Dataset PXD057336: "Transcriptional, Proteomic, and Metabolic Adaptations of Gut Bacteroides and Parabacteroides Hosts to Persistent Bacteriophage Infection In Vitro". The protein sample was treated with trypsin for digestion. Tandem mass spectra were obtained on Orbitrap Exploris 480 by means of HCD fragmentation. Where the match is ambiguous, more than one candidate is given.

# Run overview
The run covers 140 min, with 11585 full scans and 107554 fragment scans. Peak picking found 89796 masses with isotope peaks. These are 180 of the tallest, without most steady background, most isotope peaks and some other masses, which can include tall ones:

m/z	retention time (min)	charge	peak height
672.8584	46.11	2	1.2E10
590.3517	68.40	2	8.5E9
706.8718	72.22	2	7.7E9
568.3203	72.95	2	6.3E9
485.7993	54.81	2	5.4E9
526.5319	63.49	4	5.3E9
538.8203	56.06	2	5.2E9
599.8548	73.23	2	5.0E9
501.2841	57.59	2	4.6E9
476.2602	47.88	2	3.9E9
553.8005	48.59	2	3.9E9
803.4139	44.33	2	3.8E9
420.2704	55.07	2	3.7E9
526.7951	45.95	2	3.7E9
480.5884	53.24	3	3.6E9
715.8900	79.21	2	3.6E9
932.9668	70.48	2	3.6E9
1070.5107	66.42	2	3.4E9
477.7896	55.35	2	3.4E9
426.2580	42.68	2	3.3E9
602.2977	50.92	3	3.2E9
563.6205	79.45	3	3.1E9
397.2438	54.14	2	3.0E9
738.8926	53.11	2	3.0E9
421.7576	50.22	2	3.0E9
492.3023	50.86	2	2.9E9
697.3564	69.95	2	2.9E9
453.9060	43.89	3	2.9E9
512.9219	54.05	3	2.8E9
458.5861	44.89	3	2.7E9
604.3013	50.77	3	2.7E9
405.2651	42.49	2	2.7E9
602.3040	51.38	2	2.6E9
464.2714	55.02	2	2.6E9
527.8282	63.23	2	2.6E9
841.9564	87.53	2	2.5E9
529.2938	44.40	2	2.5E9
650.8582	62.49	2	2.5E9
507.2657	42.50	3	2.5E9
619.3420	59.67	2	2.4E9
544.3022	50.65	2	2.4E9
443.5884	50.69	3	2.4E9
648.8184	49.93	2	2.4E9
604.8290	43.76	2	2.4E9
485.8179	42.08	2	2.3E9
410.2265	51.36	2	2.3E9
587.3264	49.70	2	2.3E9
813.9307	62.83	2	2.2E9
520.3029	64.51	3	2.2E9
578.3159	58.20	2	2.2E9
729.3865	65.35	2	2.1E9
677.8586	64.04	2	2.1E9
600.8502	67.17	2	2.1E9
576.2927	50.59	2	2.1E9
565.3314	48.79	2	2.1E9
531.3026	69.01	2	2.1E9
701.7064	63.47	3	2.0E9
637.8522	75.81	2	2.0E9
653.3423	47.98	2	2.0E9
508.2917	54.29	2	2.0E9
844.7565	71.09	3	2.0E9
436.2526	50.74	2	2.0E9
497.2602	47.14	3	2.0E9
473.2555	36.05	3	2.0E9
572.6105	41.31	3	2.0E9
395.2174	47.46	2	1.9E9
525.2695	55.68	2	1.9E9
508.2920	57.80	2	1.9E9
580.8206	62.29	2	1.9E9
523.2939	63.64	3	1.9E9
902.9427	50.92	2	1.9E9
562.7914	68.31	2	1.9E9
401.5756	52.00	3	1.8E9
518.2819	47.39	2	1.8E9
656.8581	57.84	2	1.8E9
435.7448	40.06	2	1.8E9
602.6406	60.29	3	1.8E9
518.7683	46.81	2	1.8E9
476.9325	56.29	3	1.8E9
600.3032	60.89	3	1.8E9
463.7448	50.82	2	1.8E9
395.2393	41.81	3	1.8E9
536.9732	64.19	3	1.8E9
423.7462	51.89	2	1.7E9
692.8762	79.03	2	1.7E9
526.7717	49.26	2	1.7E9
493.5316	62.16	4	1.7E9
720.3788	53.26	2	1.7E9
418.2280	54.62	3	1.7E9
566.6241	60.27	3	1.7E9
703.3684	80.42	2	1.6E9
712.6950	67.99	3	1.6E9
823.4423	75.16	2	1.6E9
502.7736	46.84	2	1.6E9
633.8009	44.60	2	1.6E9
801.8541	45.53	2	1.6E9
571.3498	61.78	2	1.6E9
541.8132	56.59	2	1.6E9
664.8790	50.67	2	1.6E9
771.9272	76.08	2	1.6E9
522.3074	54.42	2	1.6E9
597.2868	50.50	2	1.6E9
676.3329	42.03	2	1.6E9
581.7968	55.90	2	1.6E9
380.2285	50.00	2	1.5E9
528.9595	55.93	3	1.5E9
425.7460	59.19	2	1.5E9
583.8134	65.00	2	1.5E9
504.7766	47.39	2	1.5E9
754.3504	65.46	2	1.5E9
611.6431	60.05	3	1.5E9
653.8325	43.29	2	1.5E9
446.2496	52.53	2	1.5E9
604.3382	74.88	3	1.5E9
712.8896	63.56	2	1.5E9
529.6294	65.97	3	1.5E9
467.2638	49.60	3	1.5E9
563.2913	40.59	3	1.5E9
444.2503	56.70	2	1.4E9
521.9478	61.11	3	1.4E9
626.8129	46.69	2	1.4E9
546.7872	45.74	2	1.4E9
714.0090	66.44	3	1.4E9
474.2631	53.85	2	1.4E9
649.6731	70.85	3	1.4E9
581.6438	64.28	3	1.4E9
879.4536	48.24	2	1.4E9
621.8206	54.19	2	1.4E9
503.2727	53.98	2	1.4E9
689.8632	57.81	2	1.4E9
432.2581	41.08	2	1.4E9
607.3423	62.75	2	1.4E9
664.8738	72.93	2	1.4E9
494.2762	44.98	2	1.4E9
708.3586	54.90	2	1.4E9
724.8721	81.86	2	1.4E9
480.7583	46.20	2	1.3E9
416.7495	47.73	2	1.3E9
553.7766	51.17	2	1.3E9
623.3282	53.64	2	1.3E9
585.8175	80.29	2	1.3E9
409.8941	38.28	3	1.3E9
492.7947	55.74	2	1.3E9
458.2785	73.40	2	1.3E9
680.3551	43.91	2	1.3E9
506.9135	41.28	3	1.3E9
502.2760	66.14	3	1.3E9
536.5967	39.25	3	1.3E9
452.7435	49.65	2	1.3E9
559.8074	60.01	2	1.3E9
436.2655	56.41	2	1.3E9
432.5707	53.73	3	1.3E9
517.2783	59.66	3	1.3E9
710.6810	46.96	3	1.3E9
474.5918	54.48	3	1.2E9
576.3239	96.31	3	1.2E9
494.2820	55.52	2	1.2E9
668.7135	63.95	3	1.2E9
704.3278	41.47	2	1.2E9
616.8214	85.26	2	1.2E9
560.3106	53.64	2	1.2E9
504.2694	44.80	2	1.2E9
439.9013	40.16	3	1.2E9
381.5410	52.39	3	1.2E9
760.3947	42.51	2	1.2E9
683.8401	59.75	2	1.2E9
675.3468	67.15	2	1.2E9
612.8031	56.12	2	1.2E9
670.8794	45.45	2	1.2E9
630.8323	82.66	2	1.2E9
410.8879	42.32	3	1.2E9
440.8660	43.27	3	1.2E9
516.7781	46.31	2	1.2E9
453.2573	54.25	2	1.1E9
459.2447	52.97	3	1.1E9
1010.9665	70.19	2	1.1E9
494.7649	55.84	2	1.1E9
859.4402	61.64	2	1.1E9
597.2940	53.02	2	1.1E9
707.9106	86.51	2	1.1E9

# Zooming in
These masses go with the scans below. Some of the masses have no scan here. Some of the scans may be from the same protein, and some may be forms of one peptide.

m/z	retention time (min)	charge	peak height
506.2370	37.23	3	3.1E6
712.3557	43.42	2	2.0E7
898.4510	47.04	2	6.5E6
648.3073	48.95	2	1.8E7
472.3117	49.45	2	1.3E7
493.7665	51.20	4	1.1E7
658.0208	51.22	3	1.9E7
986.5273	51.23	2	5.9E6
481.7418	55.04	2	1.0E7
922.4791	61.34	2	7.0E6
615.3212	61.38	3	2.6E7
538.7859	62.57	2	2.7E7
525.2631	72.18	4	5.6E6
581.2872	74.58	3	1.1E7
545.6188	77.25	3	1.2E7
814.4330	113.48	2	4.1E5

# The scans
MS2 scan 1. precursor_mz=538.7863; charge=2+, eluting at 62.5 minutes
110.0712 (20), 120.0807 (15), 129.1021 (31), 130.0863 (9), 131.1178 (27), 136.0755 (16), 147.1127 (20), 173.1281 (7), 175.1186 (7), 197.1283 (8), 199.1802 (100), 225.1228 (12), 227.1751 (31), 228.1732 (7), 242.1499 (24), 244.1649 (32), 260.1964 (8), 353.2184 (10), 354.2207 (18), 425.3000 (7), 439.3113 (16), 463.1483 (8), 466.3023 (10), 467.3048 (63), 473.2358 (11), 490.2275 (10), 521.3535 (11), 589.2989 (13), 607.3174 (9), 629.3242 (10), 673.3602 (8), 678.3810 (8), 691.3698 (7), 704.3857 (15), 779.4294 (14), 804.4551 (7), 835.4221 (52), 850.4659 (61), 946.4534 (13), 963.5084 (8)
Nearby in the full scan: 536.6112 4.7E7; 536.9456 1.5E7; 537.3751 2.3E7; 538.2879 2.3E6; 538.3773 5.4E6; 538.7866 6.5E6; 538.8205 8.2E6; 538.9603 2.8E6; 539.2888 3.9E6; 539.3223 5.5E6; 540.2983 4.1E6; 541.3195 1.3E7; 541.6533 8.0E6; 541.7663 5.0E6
Potential peptides:
- LQMTDDIIK, probability 99%
From: DUF4290 domain-containing protein (DWZ32_15645, A0AB37M6T0, Bacteroides intestinalis)
Peak annotations: 147.11 y1, 260.20 y2, 704.39 y6, 835.42 y7, 242.15 b2, 129.10 y1-H2O, 130.09 y1-NH3, 946.45 y8-NH3, 473.24 y8-H2O^2, 225.12 b2-NH3, 463.15 int(MTDD)

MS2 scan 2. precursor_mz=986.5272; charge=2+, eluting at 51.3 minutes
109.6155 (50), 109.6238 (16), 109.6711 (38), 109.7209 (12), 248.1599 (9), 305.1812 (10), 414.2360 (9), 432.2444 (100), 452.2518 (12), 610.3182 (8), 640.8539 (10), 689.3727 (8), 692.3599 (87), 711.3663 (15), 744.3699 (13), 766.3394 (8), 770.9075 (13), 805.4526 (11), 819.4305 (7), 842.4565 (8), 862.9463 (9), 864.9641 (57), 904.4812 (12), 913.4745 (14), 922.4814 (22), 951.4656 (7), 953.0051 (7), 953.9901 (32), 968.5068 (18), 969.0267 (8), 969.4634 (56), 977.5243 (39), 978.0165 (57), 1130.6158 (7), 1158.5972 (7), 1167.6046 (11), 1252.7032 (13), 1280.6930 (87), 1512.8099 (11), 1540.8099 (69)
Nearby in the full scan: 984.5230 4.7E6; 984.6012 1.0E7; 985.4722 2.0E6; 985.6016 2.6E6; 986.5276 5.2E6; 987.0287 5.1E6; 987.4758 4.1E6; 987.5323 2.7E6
Potential peptides:
- KDNLNTRPEVIPYPSTK, probability 99%
From: DUF4290 domain-containing protein (DWZ32_15645, A0AB37M6T0, Bacteroides intestinalis)
Peak annotations: 248.16 y2, 432.24 y4, 692.36 y6, 805.45 y7, 1130.62 y10, 864.96 y15^2, 922.48 y16^2, 842.46 b7, 1167.60 b10, 1280.69 b11, 640.85 b11^2, 689.37 b12^2, 1540.81 b13, 770.91 b13^2, 819.43 b14^2, 862.95 b15^2, 913.47 b16^2, 414.24 y4-H2O, 904.48 b16-H2O^2, 1252.70 a11, 1512.81 a13, 977.52 precursor-H2O^2, 978.02 precursor-NH3^2

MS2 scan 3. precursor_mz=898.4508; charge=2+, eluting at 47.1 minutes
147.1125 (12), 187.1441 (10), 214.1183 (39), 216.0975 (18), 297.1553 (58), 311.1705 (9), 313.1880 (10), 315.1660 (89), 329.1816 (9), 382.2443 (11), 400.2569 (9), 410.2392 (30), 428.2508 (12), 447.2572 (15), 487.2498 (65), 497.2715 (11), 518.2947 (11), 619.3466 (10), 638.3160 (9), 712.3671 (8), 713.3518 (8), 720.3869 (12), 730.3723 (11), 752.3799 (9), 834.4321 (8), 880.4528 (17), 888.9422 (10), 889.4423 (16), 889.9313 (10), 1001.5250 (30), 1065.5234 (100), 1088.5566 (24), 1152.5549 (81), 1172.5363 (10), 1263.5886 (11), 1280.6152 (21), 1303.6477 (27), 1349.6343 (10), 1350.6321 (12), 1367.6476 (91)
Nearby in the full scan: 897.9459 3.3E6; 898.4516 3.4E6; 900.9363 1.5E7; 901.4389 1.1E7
Potential peptides:
- VNTISQSPTM[Oxidation]TTAGSGVK isolated at M+1, probability 90%
From: Enoyl-[acyl-carrier-protein] reductase [NADH] (DWX27_08465, A0A3E4KTZ4, Bacteroides intestinalis)
Peak annotations: 147.11 y1, 447.26 y5, 518.29 y6, 619.35 y7, 720.39 y8, 1065.52 y11, 1152.55 y12, 1280.62 y13, 1367.65 y14, 214.12 b2, 315.17 b3, 428.25 b4, 730.37 b7, 1001.53 y11-CH4SO, 1088.56 y12-CH4SO, 1263.59 y13-NH3, 1303.65 y14-CH4SO, 1349.63 y14-H2O, 297.16 b3-H2O, 410.24 b4-H2O, 497.27 b5-H2O, 712.37 b7-H2O, 713.35 b7-NH3, 400.26 a4, 888.94 precursor-H2O^2, 889.44 precursor-NH3^2, 216.10 int(NT), 311.17 int(NTI-H2O), 329.18 int(NTI), 1350.63 y14-H2O iso1

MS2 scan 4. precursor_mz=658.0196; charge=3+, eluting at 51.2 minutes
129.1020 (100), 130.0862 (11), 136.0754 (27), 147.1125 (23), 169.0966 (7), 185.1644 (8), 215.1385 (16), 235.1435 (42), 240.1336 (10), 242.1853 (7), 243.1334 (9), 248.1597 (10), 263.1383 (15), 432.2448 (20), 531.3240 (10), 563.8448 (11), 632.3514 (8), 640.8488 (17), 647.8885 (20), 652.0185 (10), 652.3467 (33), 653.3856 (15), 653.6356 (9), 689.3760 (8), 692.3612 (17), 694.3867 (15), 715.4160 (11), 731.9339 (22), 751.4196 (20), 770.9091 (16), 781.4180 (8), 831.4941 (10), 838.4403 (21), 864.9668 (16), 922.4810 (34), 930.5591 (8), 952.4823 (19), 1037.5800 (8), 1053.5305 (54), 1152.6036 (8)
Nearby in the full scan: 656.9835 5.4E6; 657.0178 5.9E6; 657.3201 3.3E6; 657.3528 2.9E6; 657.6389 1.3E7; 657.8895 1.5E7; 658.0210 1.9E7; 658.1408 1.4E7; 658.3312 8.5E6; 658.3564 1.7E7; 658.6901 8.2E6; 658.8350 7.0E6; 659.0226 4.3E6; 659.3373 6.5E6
The same neutral mass as scan 2, in a different charge state and at about the same time. Recurring here: scan 2's b11^2, b12^2, b13^2, y2, y4, y6, y15^2 and y16^2.
Potential peptides:
- KDNLNTRPEVIPYPSTK, probability 99%
From: DUF4290 domain-containing protein (DWZ32_15645, A0AB37M6T0, Bacteroides intestinalis)
Peak annotations: 147.11 y1, 248.16 y2, 432.24 y4, 692.36 y6, 694.39 y12^2, 864.97 y15^2, 922.48 y16^2, 640.85 b11^2, 689.38 b12^2, 770.91 b13^2, 129.10 y1-H2O, 130.09 y1-NH3, 652.02 precursor-H2O^3, 652.35 precursor-NH3^3, 136.08 imm(Y)
Likely co-fragmented peptide: YVTNGSYAATLR/2 at m/z 658.33, with 263.14 b2, 531.32 y5, 781.42 y7, 838.44 y8, 952.48 y9, 1053.53 y10, 1152.60 y11

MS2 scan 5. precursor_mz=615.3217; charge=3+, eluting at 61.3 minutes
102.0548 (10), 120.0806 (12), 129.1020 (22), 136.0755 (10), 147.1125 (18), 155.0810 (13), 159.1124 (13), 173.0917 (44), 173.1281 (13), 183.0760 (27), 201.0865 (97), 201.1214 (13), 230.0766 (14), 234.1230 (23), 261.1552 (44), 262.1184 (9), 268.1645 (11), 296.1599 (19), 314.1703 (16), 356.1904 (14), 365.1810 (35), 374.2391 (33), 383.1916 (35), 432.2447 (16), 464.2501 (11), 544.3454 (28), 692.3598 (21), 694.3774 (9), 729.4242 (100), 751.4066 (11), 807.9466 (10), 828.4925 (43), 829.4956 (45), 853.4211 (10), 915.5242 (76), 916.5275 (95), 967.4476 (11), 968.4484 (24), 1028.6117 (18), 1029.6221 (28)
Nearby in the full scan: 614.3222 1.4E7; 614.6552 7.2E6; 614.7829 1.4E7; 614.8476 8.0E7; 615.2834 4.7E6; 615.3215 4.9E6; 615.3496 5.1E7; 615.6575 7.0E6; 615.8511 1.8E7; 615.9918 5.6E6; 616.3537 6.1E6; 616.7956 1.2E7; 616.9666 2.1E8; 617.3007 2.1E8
Compared with scan 4, this peptide measures about 128.09 Da lighter. Shared peaks include that scan's y1, y4, y6 and y12^2.
Potential peptides:
- DNLNTRPEVIPYPSTK, probability 90%
From: DUF4290 domain-containing protein (DWZ32_15645, A0AB37M6T0, Bacteroides intestinalis)
Peak annotations: 147.11 y1, 432.24 y4, 692.36 y6, 694.38 y12^2, 751.41 y13^2, 807.95 y14^2, 230.08 b2, 129.10 y1-H2O, 102.05 imm(E), 136.08 imm(Y)
Likely co-fragmented peptide: EALSVNAGIINK/2 at m/z 614.85, with 201.09 b2, 261.16 y2, 314.17 b3, 374.24 y3, 544.35 y5, 729.42 y7, 828.49 y8, 915.52 y9, 1028.61 y10

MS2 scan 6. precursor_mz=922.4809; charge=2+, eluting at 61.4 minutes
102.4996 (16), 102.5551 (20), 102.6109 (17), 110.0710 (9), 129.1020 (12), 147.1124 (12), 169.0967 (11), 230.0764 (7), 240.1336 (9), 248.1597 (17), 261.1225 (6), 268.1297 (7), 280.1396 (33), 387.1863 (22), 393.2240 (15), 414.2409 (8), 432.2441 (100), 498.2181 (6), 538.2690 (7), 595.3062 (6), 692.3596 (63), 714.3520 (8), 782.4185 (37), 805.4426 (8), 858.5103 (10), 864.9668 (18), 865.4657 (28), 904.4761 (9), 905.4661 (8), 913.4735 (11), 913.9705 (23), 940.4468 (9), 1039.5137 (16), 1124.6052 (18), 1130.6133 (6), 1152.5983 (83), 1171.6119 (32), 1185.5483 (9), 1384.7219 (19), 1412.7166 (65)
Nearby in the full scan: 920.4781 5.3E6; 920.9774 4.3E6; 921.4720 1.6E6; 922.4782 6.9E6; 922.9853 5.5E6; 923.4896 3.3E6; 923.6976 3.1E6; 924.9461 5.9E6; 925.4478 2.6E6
Same neutral mass as scan 5, in a different charge state and at about the same time. Recurring here: that scan's b2, y1, y4 and y6.
Potential peptides:
- DNLNTRPEVIPYPSTK, probability 99%
From: DUF4290 domain-containing protein (DWZ32_15645, A0AB37M6T0, Bacteroides intestinalis)
Peak annotations: 147.11 y1, 248.16 y2, 432.24 y4, 595.31 y5, 692.36 y6, 805.44 y7, 1130.61 y10, 864.97 y15^2, 230.08 b2, 714.35 b6, 940.45 b8, 1039.51 b9, 1152.60 b10, 1412.72 b12, 129.10 y1-H2O, 1124.61 a10, 1384.72 a12, 913.47 precursor-H2O^2, 913.97 precursor-NH3^2, 261.12 int(PY), 865.47 y15^2 iso1

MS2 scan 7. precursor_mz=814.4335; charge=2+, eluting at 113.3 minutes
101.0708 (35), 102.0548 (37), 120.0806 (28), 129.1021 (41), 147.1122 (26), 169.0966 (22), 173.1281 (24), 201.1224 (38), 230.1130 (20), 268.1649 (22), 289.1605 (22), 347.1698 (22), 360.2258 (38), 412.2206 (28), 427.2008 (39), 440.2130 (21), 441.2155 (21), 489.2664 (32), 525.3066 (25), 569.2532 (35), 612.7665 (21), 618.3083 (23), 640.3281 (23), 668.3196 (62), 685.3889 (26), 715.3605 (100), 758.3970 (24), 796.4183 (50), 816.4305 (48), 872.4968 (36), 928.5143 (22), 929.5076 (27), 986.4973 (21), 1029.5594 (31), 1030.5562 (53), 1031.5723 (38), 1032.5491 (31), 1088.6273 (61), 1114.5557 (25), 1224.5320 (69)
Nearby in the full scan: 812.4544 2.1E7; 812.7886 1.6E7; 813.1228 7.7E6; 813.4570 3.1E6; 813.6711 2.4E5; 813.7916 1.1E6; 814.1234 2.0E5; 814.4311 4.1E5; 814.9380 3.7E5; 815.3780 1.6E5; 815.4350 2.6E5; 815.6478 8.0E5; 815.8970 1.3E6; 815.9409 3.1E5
Potential peptides: not identified

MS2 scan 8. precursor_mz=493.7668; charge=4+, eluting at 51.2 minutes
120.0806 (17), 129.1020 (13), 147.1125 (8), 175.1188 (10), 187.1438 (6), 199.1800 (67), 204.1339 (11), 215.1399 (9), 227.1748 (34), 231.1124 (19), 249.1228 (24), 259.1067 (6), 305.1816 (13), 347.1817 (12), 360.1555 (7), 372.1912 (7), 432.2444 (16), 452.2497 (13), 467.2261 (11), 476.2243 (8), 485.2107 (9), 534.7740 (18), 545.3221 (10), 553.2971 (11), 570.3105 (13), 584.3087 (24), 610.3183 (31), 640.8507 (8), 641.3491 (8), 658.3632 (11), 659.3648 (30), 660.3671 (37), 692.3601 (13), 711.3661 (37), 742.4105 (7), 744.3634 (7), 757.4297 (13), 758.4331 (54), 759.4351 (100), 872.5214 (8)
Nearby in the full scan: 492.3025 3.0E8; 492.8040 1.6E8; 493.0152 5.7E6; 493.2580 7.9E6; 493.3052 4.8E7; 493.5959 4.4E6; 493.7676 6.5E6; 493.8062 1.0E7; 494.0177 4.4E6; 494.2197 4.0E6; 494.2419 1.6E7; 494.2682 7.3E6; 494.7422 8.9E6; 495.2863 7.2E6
The same neutral mass as scan 4, at another charge and at about the same time. Shared peaks include scan 4's b11^2, y1, y4 and y6.
Potential peptides:
- KDNLNTRPEVIPYPSTK, probability 90%
From: DUF4290 domain-containing protein (DWZ32_15645, A0AB37M6T0, Bacteroides intestinalis)
Peak annotations: 147.11 y1, 432.24 y4, 692.36 y6, 534.77 b9^2, 584.31 b10^2, 640.85 b11^2, 129.10 y1-H2O, 641.35 b11^2 iso1
Likely co-fragmented peptide: EFTGTFTGK/2 at m/z 494.24, with 204.13 y2, 305.18 y3, 452.25 y4, 553.30 y5, 610.32 y6, 711.37 y7

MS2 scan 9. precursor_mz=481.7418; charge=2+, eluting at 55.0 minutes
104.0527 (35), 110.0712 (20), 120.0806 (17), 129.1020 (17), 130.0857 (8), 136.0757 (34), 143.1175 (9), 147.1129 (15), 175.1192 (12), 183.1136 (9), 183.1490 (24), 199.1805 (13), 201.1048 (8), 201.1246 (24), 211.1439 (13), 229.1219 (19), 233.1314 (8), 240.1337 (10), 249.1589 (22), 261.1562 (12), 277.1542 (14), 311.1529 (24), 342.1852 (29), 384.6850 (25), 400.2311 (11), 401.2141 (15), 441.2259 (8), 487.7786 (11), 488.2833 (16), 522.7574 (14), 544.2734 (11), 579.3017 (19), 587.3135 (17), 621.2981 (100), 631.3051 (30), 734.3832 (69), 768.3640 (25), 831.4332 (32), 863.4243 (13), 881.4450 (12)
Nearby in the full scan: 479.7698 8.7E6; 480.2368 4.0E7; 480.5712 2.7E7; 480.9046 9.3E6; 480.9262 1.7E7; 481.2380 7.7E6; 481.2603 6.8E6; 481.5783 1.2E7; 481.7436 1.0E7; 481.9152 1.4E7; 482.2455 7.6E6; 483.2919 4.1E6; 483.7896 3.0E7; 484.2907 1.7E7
Potential peptides:
- MPLPEYGR, probability 99%
From: DUF4290 domain-containing protein (DWZ32_15645, A0AB37M6T0, Bacteroides intestinalis)
Peak annotations: 175.12 y1, 621.30 y5, 311.15 y5^2, 734.38 y6, 831.43 y7, 342.19 b3, 201.10 a2, 183.15 int(PL-CO), 211.14 int(PL), 104.05 imm(M), 136.08 imm(Y)
Likely co-fragmented peptide: DGIIYLHSGPEGGK/3 at m/z 481.58, with 147.11 y1, 261.16 y3, 544.27 y6, 631.31 y7, 768.36 y8, 881.45 y9

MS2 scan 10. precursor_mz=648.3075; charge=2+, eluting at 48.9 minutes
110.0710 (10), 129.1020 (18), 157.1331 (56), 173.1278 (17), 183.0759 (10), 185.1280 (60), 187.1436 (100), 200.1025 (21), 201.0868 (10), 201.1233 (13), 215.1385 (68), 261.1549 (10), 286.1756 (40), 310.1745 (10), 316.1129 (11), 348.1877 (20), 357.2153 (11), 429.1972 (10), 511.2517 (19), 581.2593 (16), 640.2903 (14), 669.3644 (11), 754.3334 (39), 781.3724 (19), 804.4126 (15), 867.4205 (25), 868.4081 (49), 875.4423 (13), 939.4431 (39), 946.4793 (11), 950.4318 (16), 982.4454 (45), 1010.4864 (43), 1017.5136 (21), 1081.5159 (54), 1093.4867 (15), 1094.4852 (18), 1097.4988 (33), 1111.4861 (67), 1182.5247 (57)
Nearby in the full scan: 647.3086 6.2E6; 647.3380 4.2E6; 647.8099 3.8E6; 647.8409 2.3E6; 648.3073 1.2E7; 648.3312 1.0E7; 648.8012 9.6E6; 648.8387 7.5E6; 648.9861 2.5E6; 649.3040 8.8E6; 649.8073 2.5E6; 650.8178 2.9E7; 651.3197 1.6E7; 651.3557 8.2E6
Potential peptides:
- IAEDLNEYSGGK, probability 99%
From: DUF4290 domain-containing protein (DWZ32_15645, A0AB37M6T0, Bacteroides intestinalis)
Peak annotations: 261.15 y3, 348.19 y4, 511.25 y5, 640.29 y6, 754.33 y7, 867.42 y8, 982.45 y9, 1111.49 y10, 1182.52 y11, 185.13 b2, 429.20 b4, 129.10 y1-H2O, 1093.49 y10-H2O, 157.13 a2, 286.18 a3, 183.08 int(AE-H2O), 201.09 int(AE), 316.11 int(AED), 1094.49 y10-H2O iso1
Likely co-fragmented peptide: TLAAASSLGM[Oxidation]TEK/2 at m/z 648.33, with 215.14 b2, 357.22 b4, 581.26 y5, 781.37 y7, 868.41 y8, 939.44 y9, 1010.49 y10, 1081.52 y11

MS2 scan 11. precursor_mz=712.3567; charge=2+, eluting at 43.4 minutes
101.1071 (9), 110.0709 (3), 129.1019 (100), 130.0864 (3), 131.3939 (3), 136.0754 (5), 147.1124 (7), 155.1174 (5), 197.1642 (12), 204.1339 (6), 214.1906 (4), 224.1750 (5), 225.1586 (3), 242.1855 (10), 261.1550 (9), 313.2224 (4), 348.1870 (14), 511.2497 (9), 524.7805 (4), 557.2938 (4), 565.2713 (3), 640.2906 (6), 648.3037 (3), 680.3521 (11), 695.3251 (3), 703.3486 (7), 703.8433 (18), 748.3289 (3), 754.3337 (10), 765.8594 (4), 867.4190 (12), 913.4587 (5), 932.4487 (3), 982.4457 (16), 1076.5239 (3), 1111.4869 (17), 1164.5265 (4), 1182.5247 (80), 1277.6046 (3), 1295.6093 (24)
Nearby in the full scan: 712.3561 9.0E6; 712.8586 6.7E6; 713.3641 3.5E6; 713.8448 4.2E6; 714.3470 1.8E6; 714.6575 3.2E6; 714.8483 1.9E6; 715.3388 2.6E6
Compared with scan 10, the neutral mass is about 128.10 Da heavier. Recurring here: scan 10's y4, y5, y6, y7, y8, y9, y10 and y11. Moved by the same mass: scan 10's b2 to 313.22 (b3 here), b4 to 557.29 (b5 here).
Potential peptides:
- KIAEDLNEYSGGK, probability 99%
From: DUF4290 domain-containing protein (DWZ32_15645, A0AB37M6T0, Bacteroides intestinalis)
Peak annotations: 147.11 y1, 204.13 y2, 261.16 y3, 348.19 y4, 511.25 y5, 640.29 y6, 754.33 y7, 867.42 y8, 982.45 y9, 1111.49 y10, 1182.52 y11, 1295.61 y12, 648.30 y12^2, 242.19 b2, 313.22 b3, 557.29 b5, 913.46 b8, 1076.52 b9, 1277.60 b12, 129.10 y1-H2O, 130.09 y1-NH3, 224.18 b2-H2O, 225.16 b2-NH3, 101.11 a1, 214.19 a2, 703.35 precursor-H2O^2, 703.84 precursor-NH3^2, 136.08 imm(Y)

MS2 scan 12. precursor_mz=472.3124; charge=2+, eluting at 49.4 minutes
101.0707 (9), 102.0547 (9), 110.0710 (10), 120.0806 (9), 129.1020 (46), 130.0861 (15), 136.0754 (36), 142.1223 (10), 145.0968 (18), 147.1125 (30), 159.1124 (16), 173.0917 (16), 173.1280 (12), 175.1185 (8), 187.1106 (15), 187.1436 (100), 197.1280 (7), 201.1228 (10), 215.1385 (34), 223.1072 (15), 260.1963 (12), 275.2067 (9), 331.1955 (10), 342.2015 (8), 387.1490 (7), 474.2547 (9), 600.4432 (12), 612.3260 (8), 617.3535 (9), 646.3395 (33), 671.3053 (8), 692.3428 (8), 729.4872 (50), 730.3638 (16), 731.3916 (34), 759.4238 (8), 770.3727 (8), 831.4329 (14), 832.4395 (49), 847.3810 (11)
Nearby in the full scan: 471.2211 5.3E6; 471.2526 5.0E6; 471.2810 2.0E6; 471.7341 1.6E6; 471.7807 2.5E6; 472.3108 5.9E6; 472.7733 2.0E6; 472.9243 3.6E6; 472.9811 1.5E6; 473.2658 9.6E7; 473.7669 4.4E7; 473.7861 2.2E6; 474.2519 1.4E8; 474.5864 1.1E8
Potential peptides:
- TLEVLIKK, probability 99%
From: DUF4290 domain-containing protein (DWZ32_15645, A0AB37M6T0, Bacteroides intestinalis)
Peak annotations: 147.11 y1, 275.21 y2, 600.44 y5, 729.49 y6, 215.14 b2, 129.10 y1-H2O, 130.09 y1-NH3, 197.13 b2-H2O, 187.14 a2, 342.20 int(LEV), 102.05 imm(E)

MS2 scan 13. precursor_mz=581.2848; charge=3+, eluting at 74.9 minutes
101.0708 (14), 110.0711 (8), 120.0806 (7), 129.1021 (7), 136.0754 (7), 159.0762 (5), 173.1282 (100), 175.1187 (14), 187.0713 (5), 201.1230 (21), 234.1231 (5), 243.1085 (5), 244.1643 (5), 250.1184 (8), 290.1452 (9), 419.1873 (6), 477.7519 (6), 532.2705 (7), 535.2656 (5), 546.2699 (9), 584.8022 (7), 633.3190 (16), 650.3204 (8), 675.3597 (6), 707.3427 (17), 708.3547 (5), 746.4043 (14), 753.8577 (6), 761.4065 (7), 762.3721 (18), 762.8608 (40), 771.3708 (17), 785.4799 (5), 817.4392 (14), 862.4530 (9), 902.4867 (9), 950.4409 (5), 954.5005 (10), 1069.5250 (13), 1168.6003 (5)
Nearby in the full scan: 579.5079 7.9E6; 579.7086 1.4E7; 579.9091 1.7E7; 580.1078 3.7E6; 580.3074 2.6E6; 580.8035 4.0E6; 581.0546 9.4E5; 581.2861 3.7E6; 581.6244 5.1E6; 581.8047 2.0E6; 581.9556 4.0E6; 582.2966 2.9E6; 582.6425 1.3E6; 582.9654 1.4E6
Potential peptides:
- SIQNMVDHALTIEDR, probability 90%
From: DUF4290 domain-containing protein (DWZ32_15645, A0AB37M6T0, Bacteroides intestinalis)
Peak annotations: 175.12 y1, 290.15 y2, 419.19 y3, 532.27 y4, 633.32 y5, 746.40 y6, 817.44 y7, 954.50 y8, 477.75 y8^2, 1069.53 y9, 535.27 y9^2, 1168.60 y10, 584.80 y10^2, 650.32 y11^2, 707.34 y12^2, 771.37 y13^2, 201.12 b2, 762.37 y13-H2O^2, 762.86 y13-NH3^2, 546.27 b10-H2O^2, 173.13 a2, 243.11 int(QN), 101.07 imm(Q), 110.07 imm(H)

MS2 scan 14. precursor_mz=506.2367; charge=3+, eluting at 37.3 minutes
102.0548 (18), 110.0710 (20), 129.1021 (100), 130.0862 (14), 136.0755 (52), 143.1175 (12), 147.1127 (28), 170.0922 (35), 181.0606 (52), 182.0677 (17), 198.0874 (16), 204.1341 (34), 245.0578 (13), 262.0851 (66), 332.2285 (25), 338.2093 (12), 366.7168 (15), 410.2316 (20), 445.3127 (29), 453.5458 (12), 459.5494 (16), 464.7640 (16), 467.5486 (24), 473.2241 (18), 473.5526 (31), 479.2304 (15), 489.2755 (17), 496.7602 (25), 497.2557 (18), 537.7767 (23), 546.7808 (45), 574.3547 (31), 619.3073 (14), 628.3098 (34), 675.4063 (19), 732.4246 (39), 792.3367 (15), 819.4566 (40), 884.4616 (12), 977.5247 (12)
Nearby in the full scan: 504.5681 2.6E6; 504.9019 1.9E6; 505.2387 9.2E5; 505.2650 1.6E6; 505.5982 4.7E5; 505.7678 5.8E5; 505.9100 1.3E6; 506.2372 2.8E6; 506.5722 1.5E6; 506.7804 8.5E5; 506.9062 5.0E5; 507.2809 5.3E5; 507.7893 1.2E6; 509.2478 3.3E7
Potential peptides: no reliable match
Several fragments fit a peptide of similar m/z: NM[Oxidation]YNGTSGTELKGK/3 at m/z 505.91, with 147.11 y1, 204.13 y2, 262.09 b2, 332.23 y3, 445.31 y4, 574.35 y5, 675.41 y6, 732.42 y7, 819.46 y8, 977.52 y10

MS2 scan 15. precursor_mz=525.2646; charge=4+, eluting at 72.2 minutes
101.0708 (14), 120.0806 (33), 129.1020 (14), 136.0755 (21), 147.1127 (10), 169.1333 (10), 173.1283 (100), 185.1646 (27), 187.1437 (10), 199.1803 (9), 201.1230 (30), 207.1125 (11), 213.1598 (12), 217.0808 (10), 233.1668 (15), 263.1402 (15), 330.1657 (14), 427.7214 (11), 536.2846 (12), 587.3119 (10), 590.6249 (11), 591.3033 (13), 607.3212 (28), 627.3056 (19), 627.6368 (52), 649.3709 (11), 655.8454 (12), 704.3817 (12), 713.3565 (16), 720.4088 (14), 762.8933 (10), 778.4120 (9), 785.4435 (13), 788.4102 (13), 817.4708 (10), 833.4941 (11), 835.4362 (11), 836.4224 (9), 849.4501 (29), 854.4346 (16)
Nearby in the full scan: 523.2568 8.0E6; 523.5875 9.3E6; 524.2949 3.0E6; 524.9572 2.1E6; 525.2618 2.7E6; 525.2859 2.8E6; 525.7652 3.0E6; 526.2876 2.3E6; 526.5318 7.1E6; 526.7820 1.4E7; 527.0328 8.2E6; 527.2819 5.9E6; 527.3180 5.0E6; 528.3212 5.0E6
Against scan 13, the neutral mass is about 356.20 Da heavier. Shared peaks include that scan's b2. Moved by the same mass, divided by the ion's charge: scan 13's y8^2 to 655.85 (y11^2 here), y9^2 to 713.36 (y12^2 here), y10^2 to 762.89 (y13^2 here).
Potential peptides:
- SIQNMVDHALTIEDRAER, probability 90%
From: DUF4290 domain-containing protein (DWZ32_15645, A0AB37M6T0, Bacteroides intestinalis)
Peak annotations: 587.31 y10^2, 655.85 y11^2, 713.36 y12^2, 762.89 y13^2, 590.62 y15^3, 201.12 b2, 173.13 a2, 101.07 imm(Q)
Likely co-fragmented peptide: SIAEIITM[Oxidation]R/2 at m/z 525.29, with 536.28 y4, 649.37 y5, 778.41 y6, 849.45 y7

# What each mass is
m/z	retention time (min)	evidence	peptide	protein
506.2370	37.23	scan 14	unknown	-
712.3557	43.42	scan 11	KIAEDLNEYSGGK	DUF4290 domain-containing protein (A0AB37M6T0)
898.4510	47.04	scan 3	VNTISQSPTM[Oxidation]TTAGSGVK isolated at M+1	Enoyl-[acyl-carrier-protein] reductase [NADH] (A0A3E4KTZ4)
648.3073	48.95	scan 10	IAEDLNEYSGGK	DUF4290 domain-containing protein (A0AB37M6T0)
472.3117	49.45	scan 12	TLEVLIKK	DUF4290 domain-containing protein (A0AB37M6T0)
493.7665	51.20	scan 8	KDNLNTRPEVIPYPSTK	DUF4290 domain-containing protein (A0AB37M6T0)
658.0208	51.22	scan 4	KDNLNTRPEVIPYPSTK	DUF4290 domain-containing protein (A0AB37M6T0)
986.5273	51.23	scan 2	KDNLNTRPEVIPYPSTK	DUF4290 domain-containing protein (A0AB37M6T0)
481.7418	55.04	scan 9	MPLPEYGR	DUF4290 domain-containing protein (A0AB37M6T0)
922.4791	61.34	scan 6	DNLNTRPEVIPYPSTK	DUF4290 domain-containing protein (A0AB37M6T0)
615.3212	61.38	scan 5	DNLNTRPEVIPYPSTK	DUF4290 domain-containing protein (A0AB37M6T0)
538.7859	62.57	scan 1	LQMTDDIIK	DUF4290 domain-containing protein (A0AB37M6T0)
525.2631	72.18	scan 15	SIQNMVDHALTIEDRAER	DUF4290 domain-containing protein (A0AB37M6T0)
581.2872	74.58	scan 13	SIQNMVDHALTIEDR	DUF4290 domain-containing protein (A0AB37M6T0)
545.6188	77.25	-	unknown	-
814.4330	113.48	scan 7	unknown	-

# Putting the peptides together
- Scans 1, 2, 4, 5, 6, 8, 9, 10, 11, 12, 13 and 15: 9 peptides of DUF4290 domain-containing protein (DWZ32_15645, A0AB37M6T0, Bacteroides intestinalis). These scans cover residues 10-35, 86-102, 111-118 and 155-176 of its 206 residues.